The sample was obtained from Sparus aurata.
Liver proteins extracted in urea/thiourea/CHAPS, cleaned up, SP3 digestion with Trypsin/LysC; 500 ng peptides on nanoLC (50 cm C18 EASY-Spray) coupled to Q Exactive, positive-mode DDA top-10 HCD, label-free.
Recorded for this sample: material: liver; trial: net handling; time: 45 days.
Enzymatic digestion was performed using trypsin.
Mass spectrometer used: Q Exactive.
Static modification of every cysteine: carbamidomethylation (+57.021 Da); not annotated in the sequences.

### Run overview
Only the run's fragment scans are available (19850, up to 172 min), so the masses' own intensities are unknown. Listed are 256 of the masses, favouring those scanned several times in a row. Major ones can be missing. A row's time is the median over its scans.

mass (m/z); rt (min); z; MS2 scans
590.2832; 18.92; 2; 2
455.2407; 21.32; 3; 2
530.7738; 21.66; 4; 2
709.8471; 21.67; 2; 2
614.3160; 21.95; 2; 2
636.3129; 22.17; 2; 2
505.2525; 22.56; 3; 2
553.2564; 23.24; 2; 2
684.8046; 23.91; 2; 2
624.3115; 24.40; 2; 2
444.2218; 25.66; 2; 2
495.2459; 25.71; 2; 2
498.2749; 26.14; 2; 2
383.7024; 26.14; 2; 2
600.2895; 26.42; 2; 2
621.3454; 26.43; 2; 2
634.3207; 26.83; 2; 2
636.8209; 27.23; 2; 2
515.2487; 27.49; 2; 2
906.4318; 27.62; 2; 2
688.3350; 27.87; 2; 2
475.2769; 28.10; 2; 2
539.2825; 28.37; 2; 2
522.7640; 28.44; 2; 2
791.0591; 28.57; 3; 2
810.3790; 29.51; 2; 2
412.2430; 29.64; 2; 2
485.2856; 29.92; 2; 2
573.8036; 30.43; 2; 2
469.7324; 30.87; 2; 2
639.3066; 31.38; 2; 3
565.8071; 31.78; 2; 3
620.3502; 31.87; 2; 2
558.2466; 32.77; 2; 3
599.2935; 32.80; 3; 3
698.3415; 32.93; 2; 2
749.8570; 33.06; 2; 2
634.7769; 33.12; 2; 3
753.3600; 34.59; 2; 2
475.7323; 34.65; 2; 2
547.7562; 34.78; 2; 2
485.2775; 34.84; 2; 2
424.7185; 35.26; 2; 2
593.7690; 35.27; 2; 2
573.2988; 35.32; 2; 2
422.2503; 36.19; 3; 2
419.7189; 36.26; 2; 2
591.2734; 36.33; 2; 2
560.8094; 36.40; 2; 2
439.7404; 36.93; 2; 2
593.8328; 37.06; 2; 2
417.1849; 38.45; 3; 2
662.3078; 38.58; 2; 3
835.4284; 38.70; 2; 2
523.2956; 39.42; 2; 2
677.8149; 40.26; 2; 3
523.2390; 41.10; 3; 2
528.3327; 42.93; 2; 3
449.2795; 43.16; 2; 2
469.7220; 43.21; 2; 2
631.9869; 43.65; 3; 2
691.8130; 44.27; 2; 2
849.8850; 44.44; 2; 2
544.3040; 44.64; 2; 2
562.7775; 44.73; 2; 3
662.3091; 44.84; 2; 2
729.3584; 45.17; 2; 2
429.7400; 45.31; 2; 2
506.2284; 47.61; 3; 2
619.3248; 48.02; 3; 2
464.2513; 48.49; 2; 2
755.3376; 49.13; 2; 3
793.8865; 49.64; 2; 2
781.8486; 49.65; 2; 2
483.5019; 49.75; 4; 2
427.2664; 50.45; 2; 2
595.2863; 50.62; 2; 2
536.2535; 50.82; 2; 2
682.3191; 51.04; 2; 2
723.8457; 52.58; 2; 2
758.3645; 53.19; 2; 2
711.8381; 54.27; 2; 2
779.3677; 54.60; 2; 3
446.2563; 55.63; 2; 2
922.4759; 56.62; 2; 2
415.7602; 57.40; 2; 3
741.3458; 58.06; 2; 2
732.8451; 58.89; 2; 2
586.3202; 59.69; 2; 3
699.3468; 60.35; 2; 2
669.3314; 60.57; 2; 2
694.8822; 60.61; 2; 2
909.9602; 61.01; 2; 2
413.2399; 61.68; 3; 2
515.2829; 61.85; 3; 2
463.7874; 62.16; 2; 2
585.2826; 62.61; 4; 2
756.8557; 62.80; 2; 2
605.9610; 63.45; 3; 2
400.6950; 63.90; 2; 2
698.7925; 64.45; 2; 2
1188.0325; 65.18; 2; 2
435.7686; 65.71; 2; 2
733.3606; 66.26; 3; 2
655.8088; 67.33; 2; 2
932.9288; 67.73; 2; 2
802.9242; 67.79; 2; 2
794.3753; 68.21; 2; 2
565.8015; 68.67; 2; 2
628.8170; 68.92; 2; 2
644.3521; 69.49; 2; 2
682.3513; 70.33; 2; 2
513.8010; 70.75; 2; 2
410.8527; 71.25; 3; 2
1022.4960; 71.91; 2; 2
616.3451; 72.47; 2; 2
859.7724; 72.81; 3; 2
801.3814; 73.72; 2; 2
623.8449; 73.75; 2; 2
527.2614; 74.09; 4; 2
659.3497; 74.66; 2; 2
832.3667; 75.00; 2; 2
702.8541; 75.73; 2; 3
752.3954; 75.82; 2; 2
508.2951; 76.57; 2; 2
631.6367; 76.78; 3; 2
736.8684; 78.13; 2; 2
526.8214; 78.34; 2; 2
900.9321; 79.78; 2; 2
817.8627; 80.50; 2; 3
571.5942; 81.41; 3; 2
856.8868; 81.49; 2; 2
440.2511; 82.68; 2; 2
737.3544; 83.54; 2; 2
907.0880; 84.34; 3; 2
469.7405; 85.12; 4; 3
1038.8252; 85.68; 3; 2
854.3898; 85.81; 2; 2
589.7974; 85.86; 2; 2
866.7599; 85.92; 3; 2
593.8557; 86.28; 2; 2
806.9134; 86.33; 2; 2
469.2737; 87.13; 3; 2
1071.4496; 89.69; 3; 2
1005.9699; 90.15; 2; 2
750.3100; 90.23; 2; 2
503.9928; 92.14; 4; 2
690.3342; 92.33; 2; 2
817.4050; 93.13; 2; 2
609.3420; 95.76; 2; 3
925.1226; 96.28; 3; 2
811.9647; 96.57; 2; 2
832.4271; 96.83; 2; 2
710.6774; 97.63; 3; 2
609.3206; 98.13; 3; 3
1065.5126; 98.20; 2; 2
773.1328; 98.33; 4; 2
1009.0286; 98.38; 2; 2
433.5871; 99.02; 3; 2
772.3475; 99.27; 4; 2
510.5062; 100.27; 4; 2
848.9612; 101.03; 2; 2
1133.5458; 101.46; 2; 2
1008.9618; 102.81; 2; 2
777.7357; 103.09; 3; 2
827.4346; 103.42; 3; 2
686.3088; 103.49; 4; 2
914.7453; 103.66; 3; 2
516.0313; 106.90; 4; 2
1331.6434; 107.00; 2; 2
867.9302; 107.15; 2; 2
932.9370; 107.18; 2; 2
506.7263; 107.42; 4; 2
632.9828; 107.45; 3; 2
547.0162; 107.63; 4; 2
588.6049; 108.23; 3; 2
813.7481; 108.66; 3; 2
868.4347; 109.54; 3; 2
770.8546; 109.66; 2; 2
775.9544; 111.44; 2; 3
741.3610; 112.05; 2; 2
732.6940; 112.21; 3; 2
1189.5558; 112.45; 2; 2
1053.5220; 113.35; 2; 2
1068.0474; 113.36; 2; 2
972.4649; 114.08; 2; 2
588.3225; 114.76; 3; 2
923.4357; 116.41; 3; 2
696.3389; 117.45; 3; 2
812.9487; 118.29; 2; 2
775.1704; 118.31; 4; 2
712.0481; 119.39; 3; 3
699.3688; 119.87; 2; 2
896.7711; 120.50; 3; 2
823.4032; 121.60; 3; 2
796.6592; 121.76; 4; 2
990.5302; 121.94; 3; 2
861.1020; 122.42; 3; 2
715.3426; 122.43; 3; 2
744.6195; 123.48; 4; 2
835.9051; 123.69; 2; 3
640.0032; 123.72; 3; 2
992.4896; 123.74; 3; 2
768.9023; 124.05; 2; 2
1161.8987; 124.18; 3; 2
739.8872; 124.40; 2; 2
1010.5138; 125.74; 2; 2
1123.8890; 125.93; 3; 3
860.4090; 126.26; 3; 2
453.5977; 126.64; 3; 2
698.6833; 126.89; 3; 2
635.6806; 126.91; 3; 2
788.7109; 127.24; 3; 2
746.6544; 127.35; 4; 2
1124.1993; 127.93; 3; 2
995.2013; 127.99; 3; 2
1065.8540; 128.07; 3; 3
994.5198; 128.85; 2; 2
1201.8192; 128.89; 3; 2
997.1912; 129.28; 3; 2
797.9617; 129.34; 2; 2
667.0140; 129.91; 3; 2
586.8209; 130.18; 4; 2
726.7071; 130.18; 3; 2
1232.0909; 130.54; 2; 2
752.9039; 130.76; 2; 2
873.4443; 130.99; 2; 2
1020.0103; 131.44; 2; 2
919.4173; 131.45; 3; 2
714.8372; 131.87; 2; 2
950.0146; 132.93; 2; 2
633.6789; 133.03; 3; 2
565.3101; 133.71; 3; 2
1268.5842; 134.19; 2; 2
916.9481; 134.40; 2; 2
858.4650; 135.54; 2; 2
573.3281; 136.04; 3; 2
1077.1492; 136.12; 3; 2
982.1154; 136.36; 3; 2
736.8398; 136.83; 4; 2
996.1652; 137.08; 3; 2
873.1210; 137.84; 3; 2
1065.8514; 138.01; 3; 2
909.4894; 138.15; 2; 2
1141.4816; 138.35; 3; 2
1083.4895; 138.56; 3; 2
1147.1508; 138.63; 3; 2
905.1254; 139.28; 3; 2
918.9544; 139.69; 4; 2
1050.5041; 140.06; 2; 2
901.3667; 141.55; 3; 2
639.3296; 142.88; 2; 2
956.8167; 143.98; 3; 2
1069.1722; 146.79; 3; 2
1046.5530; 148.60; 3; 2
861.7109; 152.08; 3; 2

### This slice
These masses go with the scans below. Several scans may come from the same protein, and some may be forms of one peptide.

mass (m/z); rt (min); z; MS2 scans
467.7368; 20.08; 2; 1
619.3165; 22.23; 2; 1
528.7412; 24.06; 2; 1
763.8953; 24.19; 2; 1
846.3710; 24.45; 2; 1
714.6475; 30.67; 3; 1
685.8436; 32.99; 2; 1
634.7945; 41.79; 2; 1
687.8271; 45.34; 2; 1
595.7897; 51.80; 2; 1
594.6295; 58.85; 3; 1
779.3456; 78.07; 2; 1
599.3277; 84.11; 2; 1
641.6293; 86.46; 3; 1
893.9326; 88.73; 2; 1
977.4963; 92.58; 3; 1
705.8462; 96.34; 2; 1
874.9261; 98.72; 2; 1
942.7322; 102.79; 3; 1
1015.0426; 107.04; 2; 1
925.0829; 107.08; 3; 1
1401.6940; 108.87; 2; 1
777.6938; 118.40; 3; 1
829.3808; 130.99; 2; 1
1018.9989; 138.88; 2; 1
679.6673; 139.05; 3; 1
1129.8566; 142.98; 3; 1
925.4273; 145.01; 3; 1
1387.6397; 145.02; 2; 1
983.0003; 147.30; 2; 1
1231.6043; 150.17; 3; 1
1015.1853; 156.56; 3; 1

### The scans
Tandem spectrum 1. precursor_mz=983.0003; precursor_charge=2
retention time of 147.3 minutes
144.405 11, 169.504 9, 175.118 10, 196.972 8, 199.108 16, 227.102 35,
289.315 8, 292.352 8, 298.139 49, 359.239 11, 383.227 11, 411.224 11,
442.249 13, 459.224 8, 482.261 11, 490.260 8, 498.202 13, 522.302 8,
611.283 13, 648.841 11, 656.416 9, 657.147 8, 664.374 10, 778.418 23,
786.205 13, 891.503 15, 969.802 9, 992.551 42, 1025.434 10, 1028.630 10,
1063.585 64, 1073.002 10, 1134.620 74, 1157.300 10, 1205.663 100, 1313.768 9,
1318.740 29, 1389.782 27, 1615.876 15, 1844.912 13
What each peak is: none
Assignment: no confident match

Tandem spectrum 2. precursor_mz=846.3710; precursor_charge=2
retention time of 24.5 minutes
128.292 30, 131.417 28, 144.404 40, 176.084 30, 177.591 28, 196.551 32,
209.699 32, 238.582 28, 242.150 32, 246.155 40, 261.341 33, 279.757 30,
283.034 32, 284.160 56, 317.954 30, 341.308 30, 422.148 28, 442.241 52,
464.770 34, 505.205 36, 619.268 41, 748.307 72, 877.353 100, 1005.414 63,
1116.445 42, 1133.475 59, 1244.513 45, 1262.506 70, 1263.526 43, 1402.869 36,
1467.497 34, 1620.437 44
What each peak is: y2 (246.155), y5 (619.268), y6 (748.307), y7 (877.353), y8 (1005.414), y9 (1133.475), y10 (1262.506), y9-NH3 (1116.445), y10-H2O (1244.513), b3-H2O (284.160), internal LQ (242.150)
Assignment: STLQEQQEEDEEAR 99%
From: Myosin heavy chain 10 (MYH10, A0A671UJA6)

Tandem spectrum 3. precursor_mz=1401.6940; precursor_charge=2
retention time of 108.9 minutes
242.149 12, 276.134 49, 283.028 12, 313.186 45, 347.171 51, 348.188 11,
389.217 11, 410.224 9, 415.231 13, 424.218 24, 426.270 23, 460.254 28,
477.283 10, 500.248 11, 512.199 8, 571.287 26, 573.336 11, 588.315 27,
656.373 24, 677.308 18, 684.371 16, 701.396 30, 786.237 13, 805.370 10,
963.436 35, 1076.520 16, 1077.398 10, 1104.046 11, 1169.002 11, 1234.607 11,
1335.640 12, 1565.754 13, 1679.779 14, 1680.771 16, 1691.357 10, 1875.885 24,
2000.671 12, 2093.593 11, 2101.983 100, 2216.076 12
What each peak is: y3 (348.188), y6 (677.308), y7 (805.370), y9 (963.436), y10 (1076.520), y13 (1335.640), y16 (1679.779), y18 (1875.885), y20 (2101.983), b2 (276.134), b3 (347.171), b4 (460.254), b5 (588.315), b6 (701.396), b5-NH3 (571.287), b6-NH3 (684.371), internal LQ (242.149), internal QAL (313.186), internal ALQI (426.270), y16 isotope (1680.771)
Assignment: FQALQIPEPVDTQTSAISAQEAESNK 99%
From: ATP synthase subunit d, mitochondrial (LOC115584057, A0A671TY78)

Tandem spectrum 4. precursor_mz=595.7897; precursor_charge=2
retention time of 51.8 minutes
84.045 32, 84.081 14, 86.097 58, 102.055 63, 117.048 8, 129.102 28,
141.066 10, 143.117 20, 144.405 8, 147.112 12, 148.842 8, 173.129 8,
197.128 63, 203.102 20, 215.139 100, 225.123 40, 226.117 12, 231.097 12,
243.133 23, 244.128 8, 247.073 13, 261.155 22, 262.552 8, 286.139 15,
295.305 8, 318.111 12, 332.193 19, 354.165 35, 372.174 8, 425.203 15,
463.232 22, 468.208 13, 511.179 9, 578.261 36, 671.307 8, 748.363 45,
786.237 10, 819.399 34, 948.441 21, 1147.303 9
What each peak is: y1 (147.112), y2 (261.155), y3 (332.193), y4 (463.232), y5 (578.261), y7 (748.363), y8 (819.399), y9 (948.441), b2 (243.133), b3 (372.174), y1-H2O (129.102), y2-NH3 (244.128), b2-H2O (225.123), b3-H2O (354.165), b4-H2O (425.203), a1 (102.055), a2 (215.139), internal DM (247.073), internal GID (286.139), internal DMA (318.111), imm E-H2O (84.045), imm K-NH3 (84.081), imm L/I (86.097)
Assignment: ELEAGIDMANK 99%
From: Myosin-9 (MYH9, A0A671YF98)

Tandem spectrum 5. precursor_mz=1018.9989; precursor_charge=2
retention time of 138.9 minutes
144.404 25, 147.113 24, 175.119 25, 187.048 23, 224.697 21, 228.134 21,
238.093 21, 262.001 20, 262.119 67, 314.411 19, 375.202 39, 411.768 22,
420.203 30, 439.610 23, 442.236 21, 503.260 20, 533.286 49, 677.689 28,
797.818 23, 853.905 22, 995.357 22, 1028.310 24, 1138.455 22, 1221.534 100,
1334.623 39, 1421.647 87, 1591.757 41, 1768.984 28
What each peak is: y1 (175.119), y3 (420.203), y4 (533.286), y10 (1221.534), y11 (1334.623), y12 (1421.647), y14 (1591.757), b2 (262.119), b3 (375.202), b5 (503.260), internal NL (228.134)
Assignment: FNLAGLSIGQCEVDIMNR 99%
From: PurE domain-containing protein (PAICS, A0A671TYT7)

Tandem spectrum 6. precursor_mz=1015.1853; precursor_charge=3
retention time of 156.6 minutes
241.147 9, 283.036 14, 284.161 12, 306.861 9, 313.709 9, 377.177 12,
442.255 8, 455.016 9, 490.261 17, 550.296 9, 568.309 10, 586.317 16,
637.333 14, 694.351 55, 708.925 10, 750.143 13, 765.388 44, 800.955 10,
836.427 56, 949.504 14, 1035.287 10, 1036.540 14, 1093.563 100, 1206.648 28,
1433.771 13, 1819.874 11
What each peak is: y3 (377.177), y4 (490.261), y5 (637.333), y6 (694.351), y7 (765.388), y8 (836.427), y9 (949.504), y10 (1036.540), y11 (1093.563), y12 (1206.648), y15 (1433.771), b6 (586.317), b6-H2O (568.309), b19-H2O (1819.874)
Assignment: GQSTLVGSSYMSALEVGGLLGSLAAGFLSDR 90%
From: Solute carrier family 37 member 4a (SLC37A4, A0A671V2D0)

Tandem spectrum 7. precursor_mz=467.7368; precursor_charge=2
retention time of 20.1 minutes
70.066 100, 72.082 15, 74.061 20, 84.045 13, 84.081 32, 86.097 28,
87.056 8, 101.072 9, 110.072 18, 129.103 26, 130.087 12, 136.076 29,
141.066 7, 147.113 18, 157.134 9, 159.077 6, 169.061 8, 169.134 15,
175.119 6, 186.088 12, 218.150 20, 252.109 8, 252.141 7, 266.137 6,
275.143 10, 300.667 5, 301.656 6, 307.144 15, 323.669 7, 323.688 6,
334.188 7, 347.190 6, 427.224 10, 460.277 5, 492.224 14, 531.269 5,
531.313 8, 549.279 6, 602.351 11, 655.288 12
What each peak is: y1 (147.113), y2 (218.150), y3 (347.190), y4 (460.277), y5 (531.313), y6 (602.351), b2 (186.088), y1-H2O (129.103), y1-NH3 (130.087), b2-NH3 (169.061), imm E-H2O (84.045), imm K-NH3 (84.081), imm L/I (86.097), imm N (87.056)
Assignment: ANM[Oxidation]AALEAK 99%
From: Myosin-9 (MYH9, A0A671YF98)

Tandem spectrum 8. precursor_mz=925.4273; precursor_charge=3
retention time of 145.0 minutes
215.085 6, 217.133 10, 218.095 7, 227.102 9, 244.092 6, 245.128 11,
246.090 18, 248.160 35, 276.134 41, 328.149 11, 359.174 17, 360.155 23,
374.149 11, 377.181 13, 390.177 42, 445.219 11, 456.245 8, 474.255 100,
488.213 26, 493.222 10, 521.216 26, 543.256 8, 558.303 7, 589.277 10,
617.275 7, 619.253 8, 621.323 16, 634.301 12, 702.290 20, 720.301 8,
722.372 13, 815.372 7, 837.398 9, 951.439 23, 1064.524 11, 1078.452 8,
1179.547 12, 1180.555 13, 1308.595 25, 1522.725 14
What each peak is: y2 (248.160), y4 (474.255), y5 (621.323), y6 (722.372), y7 (837.398), y8 (951.439), y9 (1064.524), y10 (1179.547), y11 (1308.595), y13 (1522.725), b2 (276.134), b3 (390.177), b4 (521.216), b5 (634.301), y4-H2O (456.245), b5-NH3 (617.275), a4 (493.222), internal PF-CO (217.133), internal NM-CO (218.095), internal PE (227.102), internal DQ (244.092), internal PF (245.128), internal NM (246.090), internal PET (328.149), internal NMI (359.174), internal PFD (360.155), internal QNM (374.149), internal PFDQ (488.213), internal PFDQM (619.253), internal PFDQMT (720.301), y10 isotope (1180.555)
Assignment: FQNMIPFDQMTIEDLNDTFPETK 99%
From: ATP synthase subunit d, mitochondrial (LOC115584057, A0A671TY78)

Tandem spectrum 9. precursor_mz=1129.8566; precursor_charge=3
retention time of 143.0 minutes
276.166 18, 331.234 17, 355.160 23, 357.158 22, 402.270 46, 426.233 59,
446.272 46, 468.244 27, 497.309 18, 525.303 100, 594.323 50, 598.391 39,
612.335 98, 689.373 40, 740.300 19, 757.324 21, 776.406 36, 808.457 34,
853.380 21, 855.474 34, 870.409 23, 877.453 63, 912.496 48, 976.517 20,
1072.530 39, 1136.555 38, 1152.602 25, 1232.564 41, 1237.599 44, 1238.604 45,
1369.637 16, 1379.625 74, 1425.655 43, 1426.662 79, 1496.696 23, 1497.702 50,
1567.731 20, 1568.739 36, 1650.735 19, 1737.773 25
What each peak is: y3 (331.234), y4 (402.270), y6 (598.391), y8 (855.474), y9 (912.496), y10 (1072.530), y11 (1232.564), y12 (1379.625), y15 (1650.735), y16 (1737.773), b7 (757.324), b8 (870.409), b7-NH3 (740.300), b8-NH3 (853.380), internal PQE (355.160), internal CPV (357.158), internal PQEL (468.244)
Assignment: GNDGWQVLDPTPQELSDGVFCCGPCPVAAIK 90%
From: protein-glutamine gamma-glutamyltransferase (tgm2l, A0A671VEC6)

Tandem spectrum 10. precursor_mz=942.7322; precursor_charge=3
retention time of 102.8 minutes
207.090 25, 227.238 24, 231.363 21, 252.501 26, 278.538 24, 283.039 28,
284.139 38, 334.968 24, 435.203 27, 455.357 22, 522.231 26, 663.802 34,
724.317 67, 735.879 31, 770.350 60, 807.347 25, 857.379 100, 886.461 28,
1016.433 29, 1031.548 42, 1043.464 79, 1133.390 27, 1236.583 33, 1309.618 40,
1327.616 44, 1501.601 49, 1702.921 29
What each peak is: y4 (435.203), y5 (522.231), y7 (770.350), y8 (857.379), y9 (1043.464), y11++ (663.802), b6 (724.317), b7-H2O (807.347), internal PW (284.139)
Assignment: HMNQNVTSTEENDPWWSTFSGACK 90%
From: N-acyl-aliphatic-L-amino acid amidohydrolase (ACY1, A0A671YCV1)

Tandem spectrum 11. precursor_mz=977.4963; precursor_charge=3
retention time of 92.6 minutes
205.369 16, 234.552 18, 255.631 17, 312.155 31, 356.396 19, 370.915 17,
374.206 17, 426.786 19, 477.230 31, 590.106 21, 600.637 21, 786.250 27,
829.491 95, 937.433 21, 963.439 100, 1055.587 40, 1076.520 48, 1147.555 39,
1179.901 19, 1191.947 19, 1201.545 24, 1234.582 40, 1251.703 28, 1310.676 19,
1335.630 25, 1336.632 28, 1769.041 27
Against scan 3, the neutral mass is about 128.09 Da heavier. Recurring here: scan 3's y9, y10 and y13. Shifted by that mass: that scan's b6 to 829.491 (b7 here).
What each peak is: y4 (477.230), y9 (963.439), y10 (1076.520), y11 (1147.555), y12 (1234.582), y13 (1335.630), b7 (829.491), b9 (1055.587), b11 (1251.703), internal PVD (312.155), y13 isotope (1336.632)
Assignment: KFQALQIPEPVDTQTSAISAQEAESNK 90%
From: ATP synthase subunit d, mitochondrial (LOC115584057, A0A671TY78)

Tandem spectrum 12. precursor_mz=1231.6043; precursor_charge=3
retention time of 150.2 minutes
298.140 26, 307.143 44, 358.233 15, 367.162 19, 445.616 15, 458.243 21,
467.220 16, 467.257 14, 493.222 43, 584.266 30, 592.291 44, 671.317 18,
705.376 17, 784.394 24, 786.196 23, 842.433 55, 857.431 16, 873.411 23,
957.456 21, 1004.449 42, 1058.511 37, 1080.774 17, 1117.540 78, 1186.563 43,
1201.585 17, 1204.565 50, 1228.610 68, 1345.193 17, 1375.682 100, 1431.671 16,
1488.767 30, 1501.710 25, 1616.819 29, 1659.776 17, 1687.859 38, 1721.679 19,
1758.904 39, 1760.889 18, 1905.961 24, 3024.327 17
What each peak is: y2 (307.143), y3 (493.222), y4 (592.291), y5 (705.376), y6 (842.433), y7 (957.456), y8 (1058.511), y10 (1228.610), y11 (1375.682), y12 (1488.767), y13 (1616.819), y14 (1687.859), y15 (1758.904), y16 (1905.961), y24++ (1345.193), b10 (1004.449), b11 (1117.540), b12 (1204.565), b15 (1501.710), b17 (1659.776), b12-H2O (1186.563), internal PEA (298.140), internal PEASAQ (584.266)
Assignment: MPSGLGCSTILSPEASAQFAAQIFGLTDHLVWCK 99%
From: PurE domain-containing protein (PAICS, A0A671TYT7)

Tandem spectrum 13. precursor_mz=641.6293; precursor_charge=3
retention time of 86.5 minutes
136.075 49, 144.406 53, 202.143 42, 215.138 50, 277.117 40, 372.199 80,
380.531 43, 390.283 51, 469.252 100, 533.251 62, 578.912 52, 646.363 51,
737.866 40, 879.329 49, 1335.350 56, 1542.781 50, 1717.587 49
What each peak is: y3 (469.252), b2 (215.138)
Assignment: LTQGCMLCFGQSAFFR 60%
From: Pleckstrin homology-like domain family B member 1 (phldb1a, A0A671YFI1), if the peptide is right

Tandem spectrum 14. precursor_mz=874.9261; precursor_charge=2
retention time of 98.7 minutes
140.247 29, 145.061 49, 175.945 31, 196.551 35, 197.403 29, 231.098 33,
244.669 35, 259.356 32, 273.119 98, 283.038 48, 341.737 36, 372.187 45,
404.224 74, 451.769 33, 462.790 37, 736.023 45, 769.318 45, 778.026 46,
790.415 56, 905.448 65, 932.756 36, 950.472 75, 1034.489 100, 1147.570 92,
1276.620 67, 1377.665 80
What each peak is: y3 (404.224), y6 (790.415), y7 (905.448), y8 (1034.489), y9 (1147.570), y10 (1276.620), y11 (1377.665), b2 (145.061), b3 (273.119), b4 (372.187), internal TE (231.098)
Assignment: SGQVTELEDSWITQR 99%
From: N(6)-L-threonylcarbamoyladenine synthase (OSGEP, A0A671VPK1)

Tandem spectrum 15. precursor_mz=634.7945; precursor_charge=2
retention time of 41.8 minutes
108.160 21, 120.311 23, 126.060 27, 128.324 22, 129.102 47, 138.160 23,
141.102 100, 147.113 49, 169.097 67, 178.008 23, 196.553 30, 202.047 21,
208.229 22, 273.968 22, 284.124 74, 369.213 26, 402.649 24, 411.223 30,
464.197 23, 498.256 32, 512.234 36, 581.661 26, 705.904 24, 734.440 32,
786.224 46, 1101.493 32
What each peak is: y1 (147.113), y3 (411.223), y4 (498.256), b2 (169.097), b3 (284.124), b5 (512.234), y1-H2O (129.102), a2 (141.102)
Assignment: PADIDCVSYTK 99%
From: N(6)-L-threonylcarbamoyladenine synthase (OSGEP, A0A671VPK1)

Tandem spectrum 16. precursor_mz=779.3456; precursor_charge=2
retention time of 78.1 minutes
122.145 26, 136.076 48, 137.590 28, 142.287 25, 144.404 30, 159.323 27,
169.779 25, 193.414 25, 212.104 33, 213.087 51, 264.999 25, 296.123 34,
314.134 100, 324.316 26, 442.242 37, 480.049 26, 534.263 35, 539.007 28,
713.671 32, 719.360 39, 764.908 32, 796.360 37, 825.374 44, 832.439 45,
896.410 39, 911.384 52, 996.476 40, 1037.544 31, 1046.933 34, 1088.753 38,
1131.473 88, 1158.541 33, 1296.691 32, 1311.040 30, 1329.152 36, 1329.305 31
What each peak is: y7 (832.439), b3 (314.134), b3-H2O (296.123)
Assignment: DTPHDCQSVEEIK 60%
From: Interferon-inducible GTPase 5-like (LOC115585833, A0A671U4T4), if the peptide is right

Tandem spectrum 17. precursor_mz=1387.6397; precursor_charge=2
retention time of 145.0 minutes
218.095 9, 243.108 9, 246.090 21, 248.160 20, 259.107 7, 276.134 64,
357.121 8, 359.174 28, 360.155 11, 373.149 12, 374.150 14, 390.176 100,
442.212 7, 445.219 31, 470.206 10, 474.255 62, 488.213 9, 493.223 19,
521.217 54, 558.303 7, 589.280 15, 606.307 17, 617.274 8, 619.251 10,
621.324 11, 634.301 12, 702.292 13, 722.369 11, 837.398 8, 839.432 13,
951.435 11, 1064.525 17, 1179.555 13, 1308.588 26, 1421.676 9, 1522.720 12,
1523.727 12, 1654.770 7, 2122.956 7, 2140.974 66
Same neutral mass as scan 8, in a different charge state and at about the same time. Shared peaks include scan 8's y5, y6, y7, y8, y9, y10, y11 and y13.
What each peak is: y2 (248.160), y4 (474.255), y5 (621.324), y6 (722.369), y7 (837.398), y8 (951.435), y9 (1064.525), y10 (1179.555), y11 (1308.588), y12 (1421.676), y13 (1522.720), y18 (2140.974), b2 (276.134), b3 (390.176), b4 (521.217), b5 (634.301), y18-H2O (2122.956), b2-NH3 (259.107), b3-NH3 (373.149), b5-NH3 (617.274), a4 (493.223), a5 (606.307), internal NM-CO (218.095), internal QN (243.108), internal NM (246.090), internal NMI (359.174), internal PFD (360.155), internal QNM (374.150), internal PFDQ (488.213), internal PFDQM (619.251), y13 isotope (1523.727)
Assignment: FQNMIPFDQMTIEDLNDTFPETK 99%
From: ATP synthase subunit d, mitochondrial (LOC115584057, A0A671TY78)

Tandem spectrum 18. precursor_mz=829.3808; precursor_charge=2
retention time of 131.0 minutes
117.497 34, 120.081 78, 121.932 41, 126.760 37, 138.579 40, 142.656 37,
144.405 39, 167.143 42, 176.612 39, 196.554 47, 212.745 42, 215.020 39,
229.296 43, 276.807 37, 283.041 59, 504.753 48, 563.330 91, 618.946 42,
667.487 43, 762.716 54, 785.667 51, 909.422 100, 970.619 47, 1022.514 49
What each peak is: y4 (563.330), y7 (909.422), y8 (1022.514), imm F (120.081)
Assignment: TEFEELCADLFQR 90%
From: Hypoxia up-regulated protein 1 (HYOU1, A0A671VD86)

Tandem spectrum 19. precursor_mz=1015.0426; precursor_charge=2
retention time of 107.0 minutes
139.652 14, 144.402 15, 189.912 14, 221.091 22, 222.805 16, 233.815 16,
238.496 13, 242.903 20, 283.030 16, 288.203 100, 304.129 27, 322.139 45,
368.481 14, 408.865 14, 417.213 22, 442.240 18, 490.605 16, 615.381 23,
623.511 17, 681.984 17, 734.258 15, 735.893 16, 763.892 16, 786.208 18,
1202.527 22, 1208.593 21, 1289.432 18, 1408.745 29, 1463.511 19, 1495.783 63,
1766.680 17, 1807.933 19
What each peak is: y2 (288.203), y5 (615.381), y13 (1408.745), y14 (1495.783), b2 (221.091), b3 (322.139), b3-H2O (304.129), b4-H2O (417.213)
Assignment: GYTLVSGGTDNHLVLVDLR 90%
From: Serine hydroxymethyltransferase (SHMT2, A0A671VP96)

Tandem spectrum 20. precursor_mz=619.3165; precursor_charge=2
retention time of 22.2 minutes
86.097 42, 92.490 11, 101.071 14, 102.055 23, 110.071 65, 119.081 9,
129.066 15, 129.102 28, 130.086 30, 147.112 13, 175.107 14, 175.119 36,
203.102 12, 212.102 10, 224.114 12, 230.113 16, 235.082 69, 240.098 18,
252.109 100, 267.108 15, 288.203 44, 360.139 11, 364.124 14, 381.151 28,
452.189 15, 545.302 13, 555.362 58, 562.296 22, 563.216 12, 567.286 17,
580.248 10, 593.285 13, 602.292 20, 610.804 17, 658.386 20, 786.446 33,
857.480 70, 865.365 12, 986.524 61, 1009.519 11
What each peak is: y1 (175.119), y2 (288.203), y4 (545.302), y5 (658.386), y6 (786.446), y7 (857.480), y8 (986.524), y9++ (562.296), b2 (252.109), b3 (381.151), b4 (452.189), b5 (580.248), b2-NH3 (235.082), b3-NH3 (364.124), b5-NH3 (563.216), a2 (224.114), p-NH3++ (610.804), internal HE (267.108), imm L/I (86.097), imm Q (101.071), imm E (102.055), imm H (110.071)
Assignment: NHEAQIQEIR 99%
From: a variant or close relative of Myosin-9 (MYH9, A0A671YF98)

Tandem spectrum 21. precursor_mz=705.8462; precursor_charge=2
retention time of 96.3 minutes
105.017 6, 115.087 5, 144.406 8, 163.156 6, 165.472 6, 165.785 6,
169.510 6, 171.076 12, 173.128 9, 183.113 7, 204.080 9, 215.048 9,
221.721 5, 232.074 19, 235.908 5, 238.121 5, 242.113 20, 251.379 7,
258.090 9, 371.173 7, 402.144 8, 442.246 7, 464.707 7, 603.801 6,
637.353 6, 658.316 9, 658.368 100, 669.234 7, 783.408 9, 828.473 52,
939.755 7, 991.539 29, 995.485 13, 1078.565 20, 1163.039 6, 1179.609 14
What each peak is: y5 (658.368), y7 (828.473), y8 (991.539), y9 (1078.565), y10 (1179.609), b2 (232.074), b4-H2O (402.144), a2 (204.080), internal PC (258.090), internal IPC (371.173)
Assignment: ACTSYGIPCILR 90%
From: PurE domain-containing protein (PAICS, A0A671TYT7)

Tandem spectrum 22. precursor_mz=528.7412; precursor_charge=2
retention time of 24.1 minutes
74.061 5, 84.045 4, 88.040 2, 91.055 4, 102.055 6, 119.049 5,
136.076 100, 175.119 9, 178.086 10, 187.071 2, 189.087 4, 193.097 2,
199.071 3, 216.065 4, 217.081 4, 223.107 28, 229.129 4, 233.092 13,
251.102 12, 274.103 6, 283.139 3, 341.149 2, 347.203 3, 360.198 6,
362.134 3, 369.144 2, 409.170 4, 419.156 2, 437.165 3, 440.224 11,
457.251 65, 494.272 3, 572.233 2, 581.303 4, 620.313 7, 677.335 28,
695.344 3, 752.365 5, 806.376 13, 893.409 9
What each peak is: y1 (175.119), y3 (360.198), y4 (457.251), y4++ (229.129), y5 (620.313), y6 (677.335), y7 (806.376), y8 (893.409), b2 (251.102), b4 (437.165), y4-NH3 (440.224), b2-H2O (233.092), b3-H2O (362.134), b4-H2O (419.156), a2 (223.107), a4 (409.170), internal EG (187.071), internal SE-CO (189.087), internal SE-H2O (199.071), internal SE (217.081), internal SEG (274.103), internal PGQ (283.139), imm E-H2O (84.045), imm E (102.055), imm Y (136.076)
Assignment: YSEGYPGQR 99%
From: Serine hydroxymethyltransferase (SHMT2, A0A671VP96)

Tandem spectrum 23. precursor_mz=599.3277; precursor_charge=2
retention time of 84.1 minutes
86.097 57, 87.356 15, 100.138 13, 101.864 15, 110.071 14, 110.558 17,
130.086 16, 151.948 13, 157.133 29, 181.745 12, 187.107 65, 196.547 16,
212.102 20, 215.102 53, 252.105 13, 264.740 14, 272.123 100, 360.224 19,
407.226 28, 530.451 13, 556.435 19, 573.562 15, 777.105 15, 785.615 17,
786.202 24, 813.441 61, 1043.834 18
What each peak is: y4 (360.224), y8 (813.441), y8++ (407.226), b2 (215.102), b3 (272.123), y1-NH3 (130.086), a2 (187.107), internal PN (212.102), imm L/I (86.097)
Assignment: DVGLPNIEAAAK 90%
From: Solute carrier family 37 member 4a (SLC37A4, A0A671V2D0)

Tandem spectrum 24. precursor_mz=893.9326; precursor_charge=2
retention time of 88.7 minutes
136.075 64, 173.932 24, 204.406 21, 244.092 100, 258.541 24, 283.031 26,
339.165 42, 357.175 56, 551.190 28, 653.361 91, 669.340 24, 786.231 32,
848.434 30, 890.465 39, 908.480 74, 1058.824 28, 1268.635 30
What each peak is: y6 (653.361), y9 (908.480), b2 (244.092), b3 (357.175), y9-H2O (890.465), b3-H2O (339.165), imm Y (136.075)
Assignment: ENLYSGTNPGTPSLSHL 90%
From: Peroxisomal succinyl-coenzyme A thioesterase-like (LOC115586658, A0A671YKR2)

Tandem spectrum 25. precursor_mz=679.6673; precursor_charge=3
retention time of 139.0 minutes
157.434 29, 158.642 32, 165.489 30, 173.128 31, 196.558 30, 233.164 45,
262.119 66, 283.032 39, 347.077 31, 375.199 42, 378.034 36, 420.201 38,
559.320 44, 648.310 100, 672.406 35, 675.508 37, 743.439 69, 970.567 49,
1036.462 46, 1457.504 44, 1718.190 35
The same neutral mass as scan 5, at another charge and at about the same time. Shared peaks include that scan's b2, b3 and y3.
What each peak is: y3 (420.201), y5 (648.310), y8 (1036.462), b2 (262.119), b3 (375.199)
Assignment: FNLAGLSIGQCEVDIMNR 90%
From: PurE domain-containing protein (PAICS, A0A671TYT7)

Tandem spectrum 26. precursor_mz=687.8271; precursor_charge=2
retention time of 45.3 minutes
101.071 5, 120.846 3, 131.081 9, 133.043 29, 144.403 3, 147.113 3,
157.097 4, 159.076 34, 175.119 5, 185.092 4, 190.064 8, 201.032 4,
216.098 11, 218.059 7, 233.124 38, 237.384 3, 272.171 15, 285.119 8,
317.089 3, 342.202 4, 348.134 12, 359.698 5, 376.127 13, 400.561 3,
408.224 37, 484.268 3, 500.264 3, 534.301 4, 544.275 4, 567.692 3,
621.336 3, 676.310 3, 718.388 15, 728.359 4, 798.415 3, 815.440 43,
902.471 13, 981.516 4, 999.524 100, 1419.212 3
What each peak is: y1 (175.119), y2 (272.171), y4 (534.301), y5 (621.336), y6 (718.388), y6++ (359.698), y7 (815.440), y7++ (408.224), y8 (902.471), y9 (999.524), y9++ (500.264), b2 (159.076), b3 (216.098), b4 (376.127), y7-NH3 (798.415), y9-H2O (981.516), a2 (131.081), a4 (348.134), internal PS-CO (157.097), internal PS (185.092), internal GC-CO (190.064), internal GC (218.059), internal PPSYV (544.275), imm C(cam) (133.043)
Assignment: SAGCPSPPSYVPR 99%
From: glucuronosyltransferase (LOC115573261, A0A671YTP2)

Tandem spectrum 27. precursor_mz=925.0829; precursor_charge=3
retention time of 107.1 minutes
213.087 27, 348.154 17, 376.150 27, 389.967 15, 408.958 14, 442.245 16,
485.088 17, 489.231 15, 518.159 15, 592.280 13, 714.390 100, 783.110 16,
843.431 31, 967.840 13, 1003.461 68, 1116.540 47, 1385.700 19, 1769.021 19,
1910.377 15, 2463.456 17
What each peak is: y6 (714.390), y7 (843.431), y8 (1003.461), y9 (1116.540), internal PD (213.087), internal PDY (376.150), internal PDYI (489.231)
Assignment: YTNCGQTCIAPDYILCEPSIQNR 60%
From: Aldehyde dehydrogenase (aldh3a2b, A0A671W9Z7), if the peptide is right

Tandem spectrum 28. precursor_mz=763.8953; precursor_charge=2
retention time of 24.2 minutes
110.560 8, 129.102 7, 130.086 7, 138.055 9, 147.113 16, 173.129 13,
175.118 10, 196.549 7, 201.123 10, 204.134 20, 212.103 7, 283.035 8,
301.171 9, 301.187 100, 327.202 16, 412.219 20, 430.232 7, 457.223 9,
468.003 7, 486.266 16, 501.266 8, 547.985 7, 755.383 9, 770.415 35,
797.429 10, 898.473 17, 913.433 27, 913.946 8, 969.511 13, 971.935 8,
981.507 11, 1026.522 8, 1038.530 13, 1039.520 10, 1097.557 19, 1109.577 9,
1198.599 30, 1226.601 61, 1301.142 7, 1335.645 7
What each peak is: y1 (147.113), y2 (204.134), y3 (301.187), y4 (430.232), y5 (501.266), b4 (486.266), b8 (913.433), b8++ (457.223), b9 (1026.522), b10 (1097.557), b11 (1226.601), y1-H2O (129.102), y1-NH3 (130.086), y4-H2O (412.219), a11 (1198.599), p-NH3++ (755.383), internal VT-CO (173.129), internal VT (201.123)
Assignment: RVTEPSNEIAEPGK 99%
From: protein-glutamine gamma-glutamyltransferase (tgm2l, A0A671VEC6)

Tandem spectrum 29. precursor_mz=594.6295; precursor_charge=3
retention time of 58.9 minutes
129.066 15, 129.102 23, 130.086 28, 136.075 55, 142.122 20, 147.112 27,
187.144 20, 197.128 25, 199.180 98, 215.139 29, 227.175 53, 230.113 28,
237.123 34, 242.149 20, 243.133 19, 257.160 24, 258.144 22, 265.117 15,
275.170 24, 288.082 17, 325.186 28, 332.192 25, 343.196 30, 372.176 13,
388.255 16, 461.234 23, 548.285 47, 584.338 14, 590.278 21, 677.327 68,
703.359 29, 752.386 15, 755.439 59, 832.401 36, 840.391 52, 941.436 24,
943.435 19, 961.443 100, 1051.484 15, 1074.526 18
What each peak is: y1 (147.112), y2 (275.170), y3 (388.255), y4 (548.285), y5 (677.327), y6 (840.391), y7 (941.436), b2 (215.139), b3 (343.196), b5 (584.338), y1-H2O (129.102), y1-NH3 (130.086), y2-H2O (257.160), y2-NH3 (258.144), y9-H2O (1051.484), b2-H2O (197.128), b3-H2O (325.186), b7-H2O (752.386), a2 (187.144), internal GA (129.066), internal TQ (230.113), internal TY-CO (237.123), internal QL (242.149), internal TY (265.117), imm Y (136.075)
Assignment: ITQLQEGATYECIQK 75%

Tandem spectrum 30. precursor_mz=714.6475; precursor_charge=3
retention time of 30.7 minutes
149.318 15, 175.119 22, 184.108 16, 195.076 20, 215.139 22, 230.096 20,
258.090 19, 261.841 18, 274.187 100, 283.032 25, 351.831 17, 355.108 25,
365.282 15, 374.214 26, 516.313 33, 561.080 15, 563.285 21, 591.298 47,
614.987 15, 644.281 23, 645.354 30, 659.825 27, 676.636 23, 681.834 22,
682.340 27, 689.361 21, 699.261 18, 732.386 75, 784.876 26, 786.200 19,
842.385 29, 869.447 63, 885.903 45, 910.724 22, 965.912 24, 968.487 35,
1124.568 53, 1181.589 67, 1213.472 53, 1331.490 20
What each peak is: y1 (175.119), y2 (274.187), y4 (516.313), y5 (645.354), y6 (732.386), y7 (869.447), y10 (1124.568), y11 (1181.589), y11++ (591.298), y12++ (659.825), y14++ (784.876), y15++ (842.385), y16++ (885.903), y17++ (965.912), y17+++ (644.281), y18+++ (676.636), b2-NH3 (195.076), b3-NH3 (355.108), a2 (184.108), internal PC-CO (230.096), internal PC (258.090)
Assignment: NPCSDSYHGPSAHSEIEVR 99%
From: Carboxypeptidase A4 (CPA2, A0A671TW43)

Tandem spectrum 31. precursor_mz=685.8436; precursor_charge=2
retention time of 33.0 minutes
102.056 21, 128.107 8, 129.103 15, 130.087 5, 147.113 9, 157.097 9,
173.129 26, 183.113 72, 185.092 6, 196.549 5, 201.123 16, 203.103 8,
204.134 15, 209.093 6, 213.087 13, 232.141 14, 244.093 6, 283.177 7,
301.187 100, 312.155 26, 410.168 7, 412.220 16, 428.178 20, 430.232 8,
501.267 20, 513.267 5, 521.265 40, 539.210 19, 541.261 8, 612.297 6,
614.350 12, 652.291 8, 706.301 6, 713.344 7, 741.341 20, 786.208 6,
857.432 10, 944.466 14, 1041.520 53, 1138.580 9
Against scan 28, the neutral mass is about 156.10 Da lighter. The peaks in common include that scan's y1, y2, y3, y4 and y5.
What each peak is: y1 (147.113), y2 (204.134), y3 (301.187), y4 (430.232), y5 (501.267), y6 (614.350), y8 (857.432), y9 (944.466), y10 (1041.520), y10++ (521.265), b2 (201.123), y1-H2O (129.103), y1-NH3 (130.087), y3-H2O (283.177), y4-H2O (412.220), b2-H2O (183.113), b3-H2O (312.155), a2 (173.129), internal PS-CO (157.097), internal PS (185.092), internal NE (244.093), internal EPSN (428.178), internal PSNEI (541.261), internal PSNEIA (612.297), imm E (102.056)
Assignment: VTEPSNEIAEPGK 99%
From: protein-glutamine gamma-glutamyltransferase (tgm2l, A0A671VEC6)

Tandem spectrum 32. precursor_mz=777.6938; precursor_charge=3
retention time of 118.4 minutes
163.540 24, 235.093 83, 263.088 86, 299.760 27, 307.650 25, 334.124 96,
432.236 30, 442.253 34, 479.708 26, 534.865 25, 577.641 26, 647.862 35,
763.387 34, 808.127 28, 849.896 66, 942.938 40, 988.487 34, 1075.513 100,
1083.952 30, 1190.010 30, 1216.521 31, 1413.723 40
What each peak is: y3 (432.236), y8 (988.487), y9 (1075.513), y16++ (849.896), y17++ (942.938), b2 (263.088), b3 (334.124), a2 (235.093)
Assignment: MMALWGGETAAHSLAQEDAWR 90%
From: Peroxisomal succinyl-coenzyme A thioesterase-like (LOC115586658, A0A671YKR2)

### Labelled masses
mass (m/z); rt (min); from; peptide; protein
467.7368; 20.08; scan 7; ANM[Oxidation]AALEAK; MYH9
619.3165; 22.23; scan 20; NHEAQIQEIR; a variant or close relative of MYH9
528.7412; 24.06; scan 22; YSEGYPGQR; SHMT2
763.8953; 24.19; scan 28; RVTEPSNEIAEPGK; tgm2l
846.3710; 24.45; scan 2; STLQEQQEEDEEAR; MYH10
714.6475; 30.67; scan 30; NPCSDSYHGPSAHSEIEVR; CPA2
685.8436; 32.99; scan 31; VTEPSNEIAEPGK; tgm2l
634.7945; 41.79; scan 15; PADIDCVSYTK; OSGEP
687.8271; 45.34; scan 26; SAGCPSPPSYVPR; glucuronosyltransferase (A0A671YTP2)
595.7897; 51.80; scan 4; ELEAGIDMANK; MYH9
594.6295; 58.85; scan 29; ITQLQEGATYECIQK (uncertain); -
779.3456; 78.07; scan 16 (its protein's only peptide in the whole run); DTPHDCQSVEEIK (uncertain); Interferon-inducible GTPase 5-like (A0A671U4T4), if the peptide is right (rests on one peptide)
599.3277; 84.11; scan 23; DVGLPNIEAAAK; SLC37A4
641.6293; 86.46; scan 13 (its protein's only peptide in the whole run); LTQGCMLCFGQSAFFR (uncertain); phldb1a, if the peptide is right (rests on one peptide)
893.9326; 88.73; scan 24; ENLYSGTNPGTPSLSHL; Peroxisomal succinyl-coenzyme A thioesterase-like (A0A671YKR2)
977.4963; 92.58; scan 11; KFQALQIPEPVDTQTSAISAQEAESNK; ATP synthase subunit d, mitochondrial (A0A671TY78)
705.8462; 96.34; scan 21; ACTSYGIPCILR; PAICS
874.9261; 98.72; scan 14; SGQVTELEDSWITQR; OSGEP
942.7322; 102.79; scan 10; HMNQNVTSTEENDPWWSTFSGACK; ACY1
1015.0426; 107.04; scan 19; GYTLVSGGTDNHLVLVDLR; SHMT2
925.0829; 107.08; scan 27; YTNCGQTCIAPDYILCEPSIQNR (uncertain); aldh3a2b, if the peptide is right
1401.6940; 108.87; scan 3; FQALQIPEPVDTQTSAISAQEAESNK; ATP synthase subunit d, mitochondrial (A0A671TY78)
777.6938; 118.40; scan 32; MMALWGGETAAHSLAQEDAWR; Peroxisomal succinyl-coenzyme A thioesterase-like (A0A671YKR2)
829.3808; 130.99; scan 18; TEFEELCADLFQR; HYOU1
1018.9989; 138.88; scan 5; FNLAGLSIGQCEVDIMNR; PAICS
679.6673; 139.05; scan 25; FNLAGLSIGQCEVDIMNR; PAICS
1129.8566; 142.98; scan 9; GNDGWQVLDPTPQELSDGVFCCGPCPVAAIK; tgm2l
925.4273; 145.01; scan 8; FQNMIPFDQMTIEDLNDTFPETK; ATP synthase subunit d, mitochondrial (A0A671TY78)
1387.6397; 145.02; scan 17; FQNMIPFDQMTIEDLNDTFPETK; ATP synthase subunit d, mitochondrial (A0A671TY78)
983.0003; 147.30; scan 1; unknown; -
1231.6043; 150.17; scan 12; MPSGLGCSTILSPEASAQFAAQIFGLTDHLVWCK; PAICS
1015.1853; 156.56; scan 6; GQSTLVGSSYMSALEVGGLLGSLAAGFLSDR; SLC37A4

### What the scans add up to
- Scans 3, 8, 11 and 17: 3 peptides of ATP synthase subunit d, mitochondrial (LOC115584057, A0A671TY78). These scans cover residues 96-122 and 145-167 of its 184 residues.
- Scans 4, 7 and 20: 3 peptides of Myosin-9 (MYH9, A0A671YF98) or of its close relatives.
- Scans 5, 12, 21 and 25: 3 peptides of PurE domain-containing protein (PAICS, A0A671TYT7). These scans cover residues 764-781, 901-912 and 982-1015 of its 1039 residues.
- Scans 6 and 23: 2 peptides of Solute carrier family 37 member 4a (SLC37A4, A0A671V2D0). These scans cover residues 193-204 and 256-286 of its 429 residues.
- Scans 9, 28 and 31: 3 peptides of protein-glutamine gamma-glutamyltransferase (tgm2l, A0A671VEC6). These scans cover residues 413-443 and 525-538 of its 760 residues.
- Scans 14 and 15: 2 peptides of N(6)-L-threonylcarbamoyladenine synthase (OSGEP, A0A671VPK1). These scans cover residues 91-101 and 332-346 of its 359 residues.
- Scans 19 and 22: 2 peptides of Serine hydroxymethyltransferase (SHMT2, A0A671VP96). These scans cover residues 143-151 and 415-433 of its 550 residues.
- Scans 24 and 32: 2 peptides of Peroxisomal succinyl-coenzyme A thioesterase-like (LOC115586658, A0A671YKR2). These scans cover residues 397-417 and 425-441 of its 441 residues.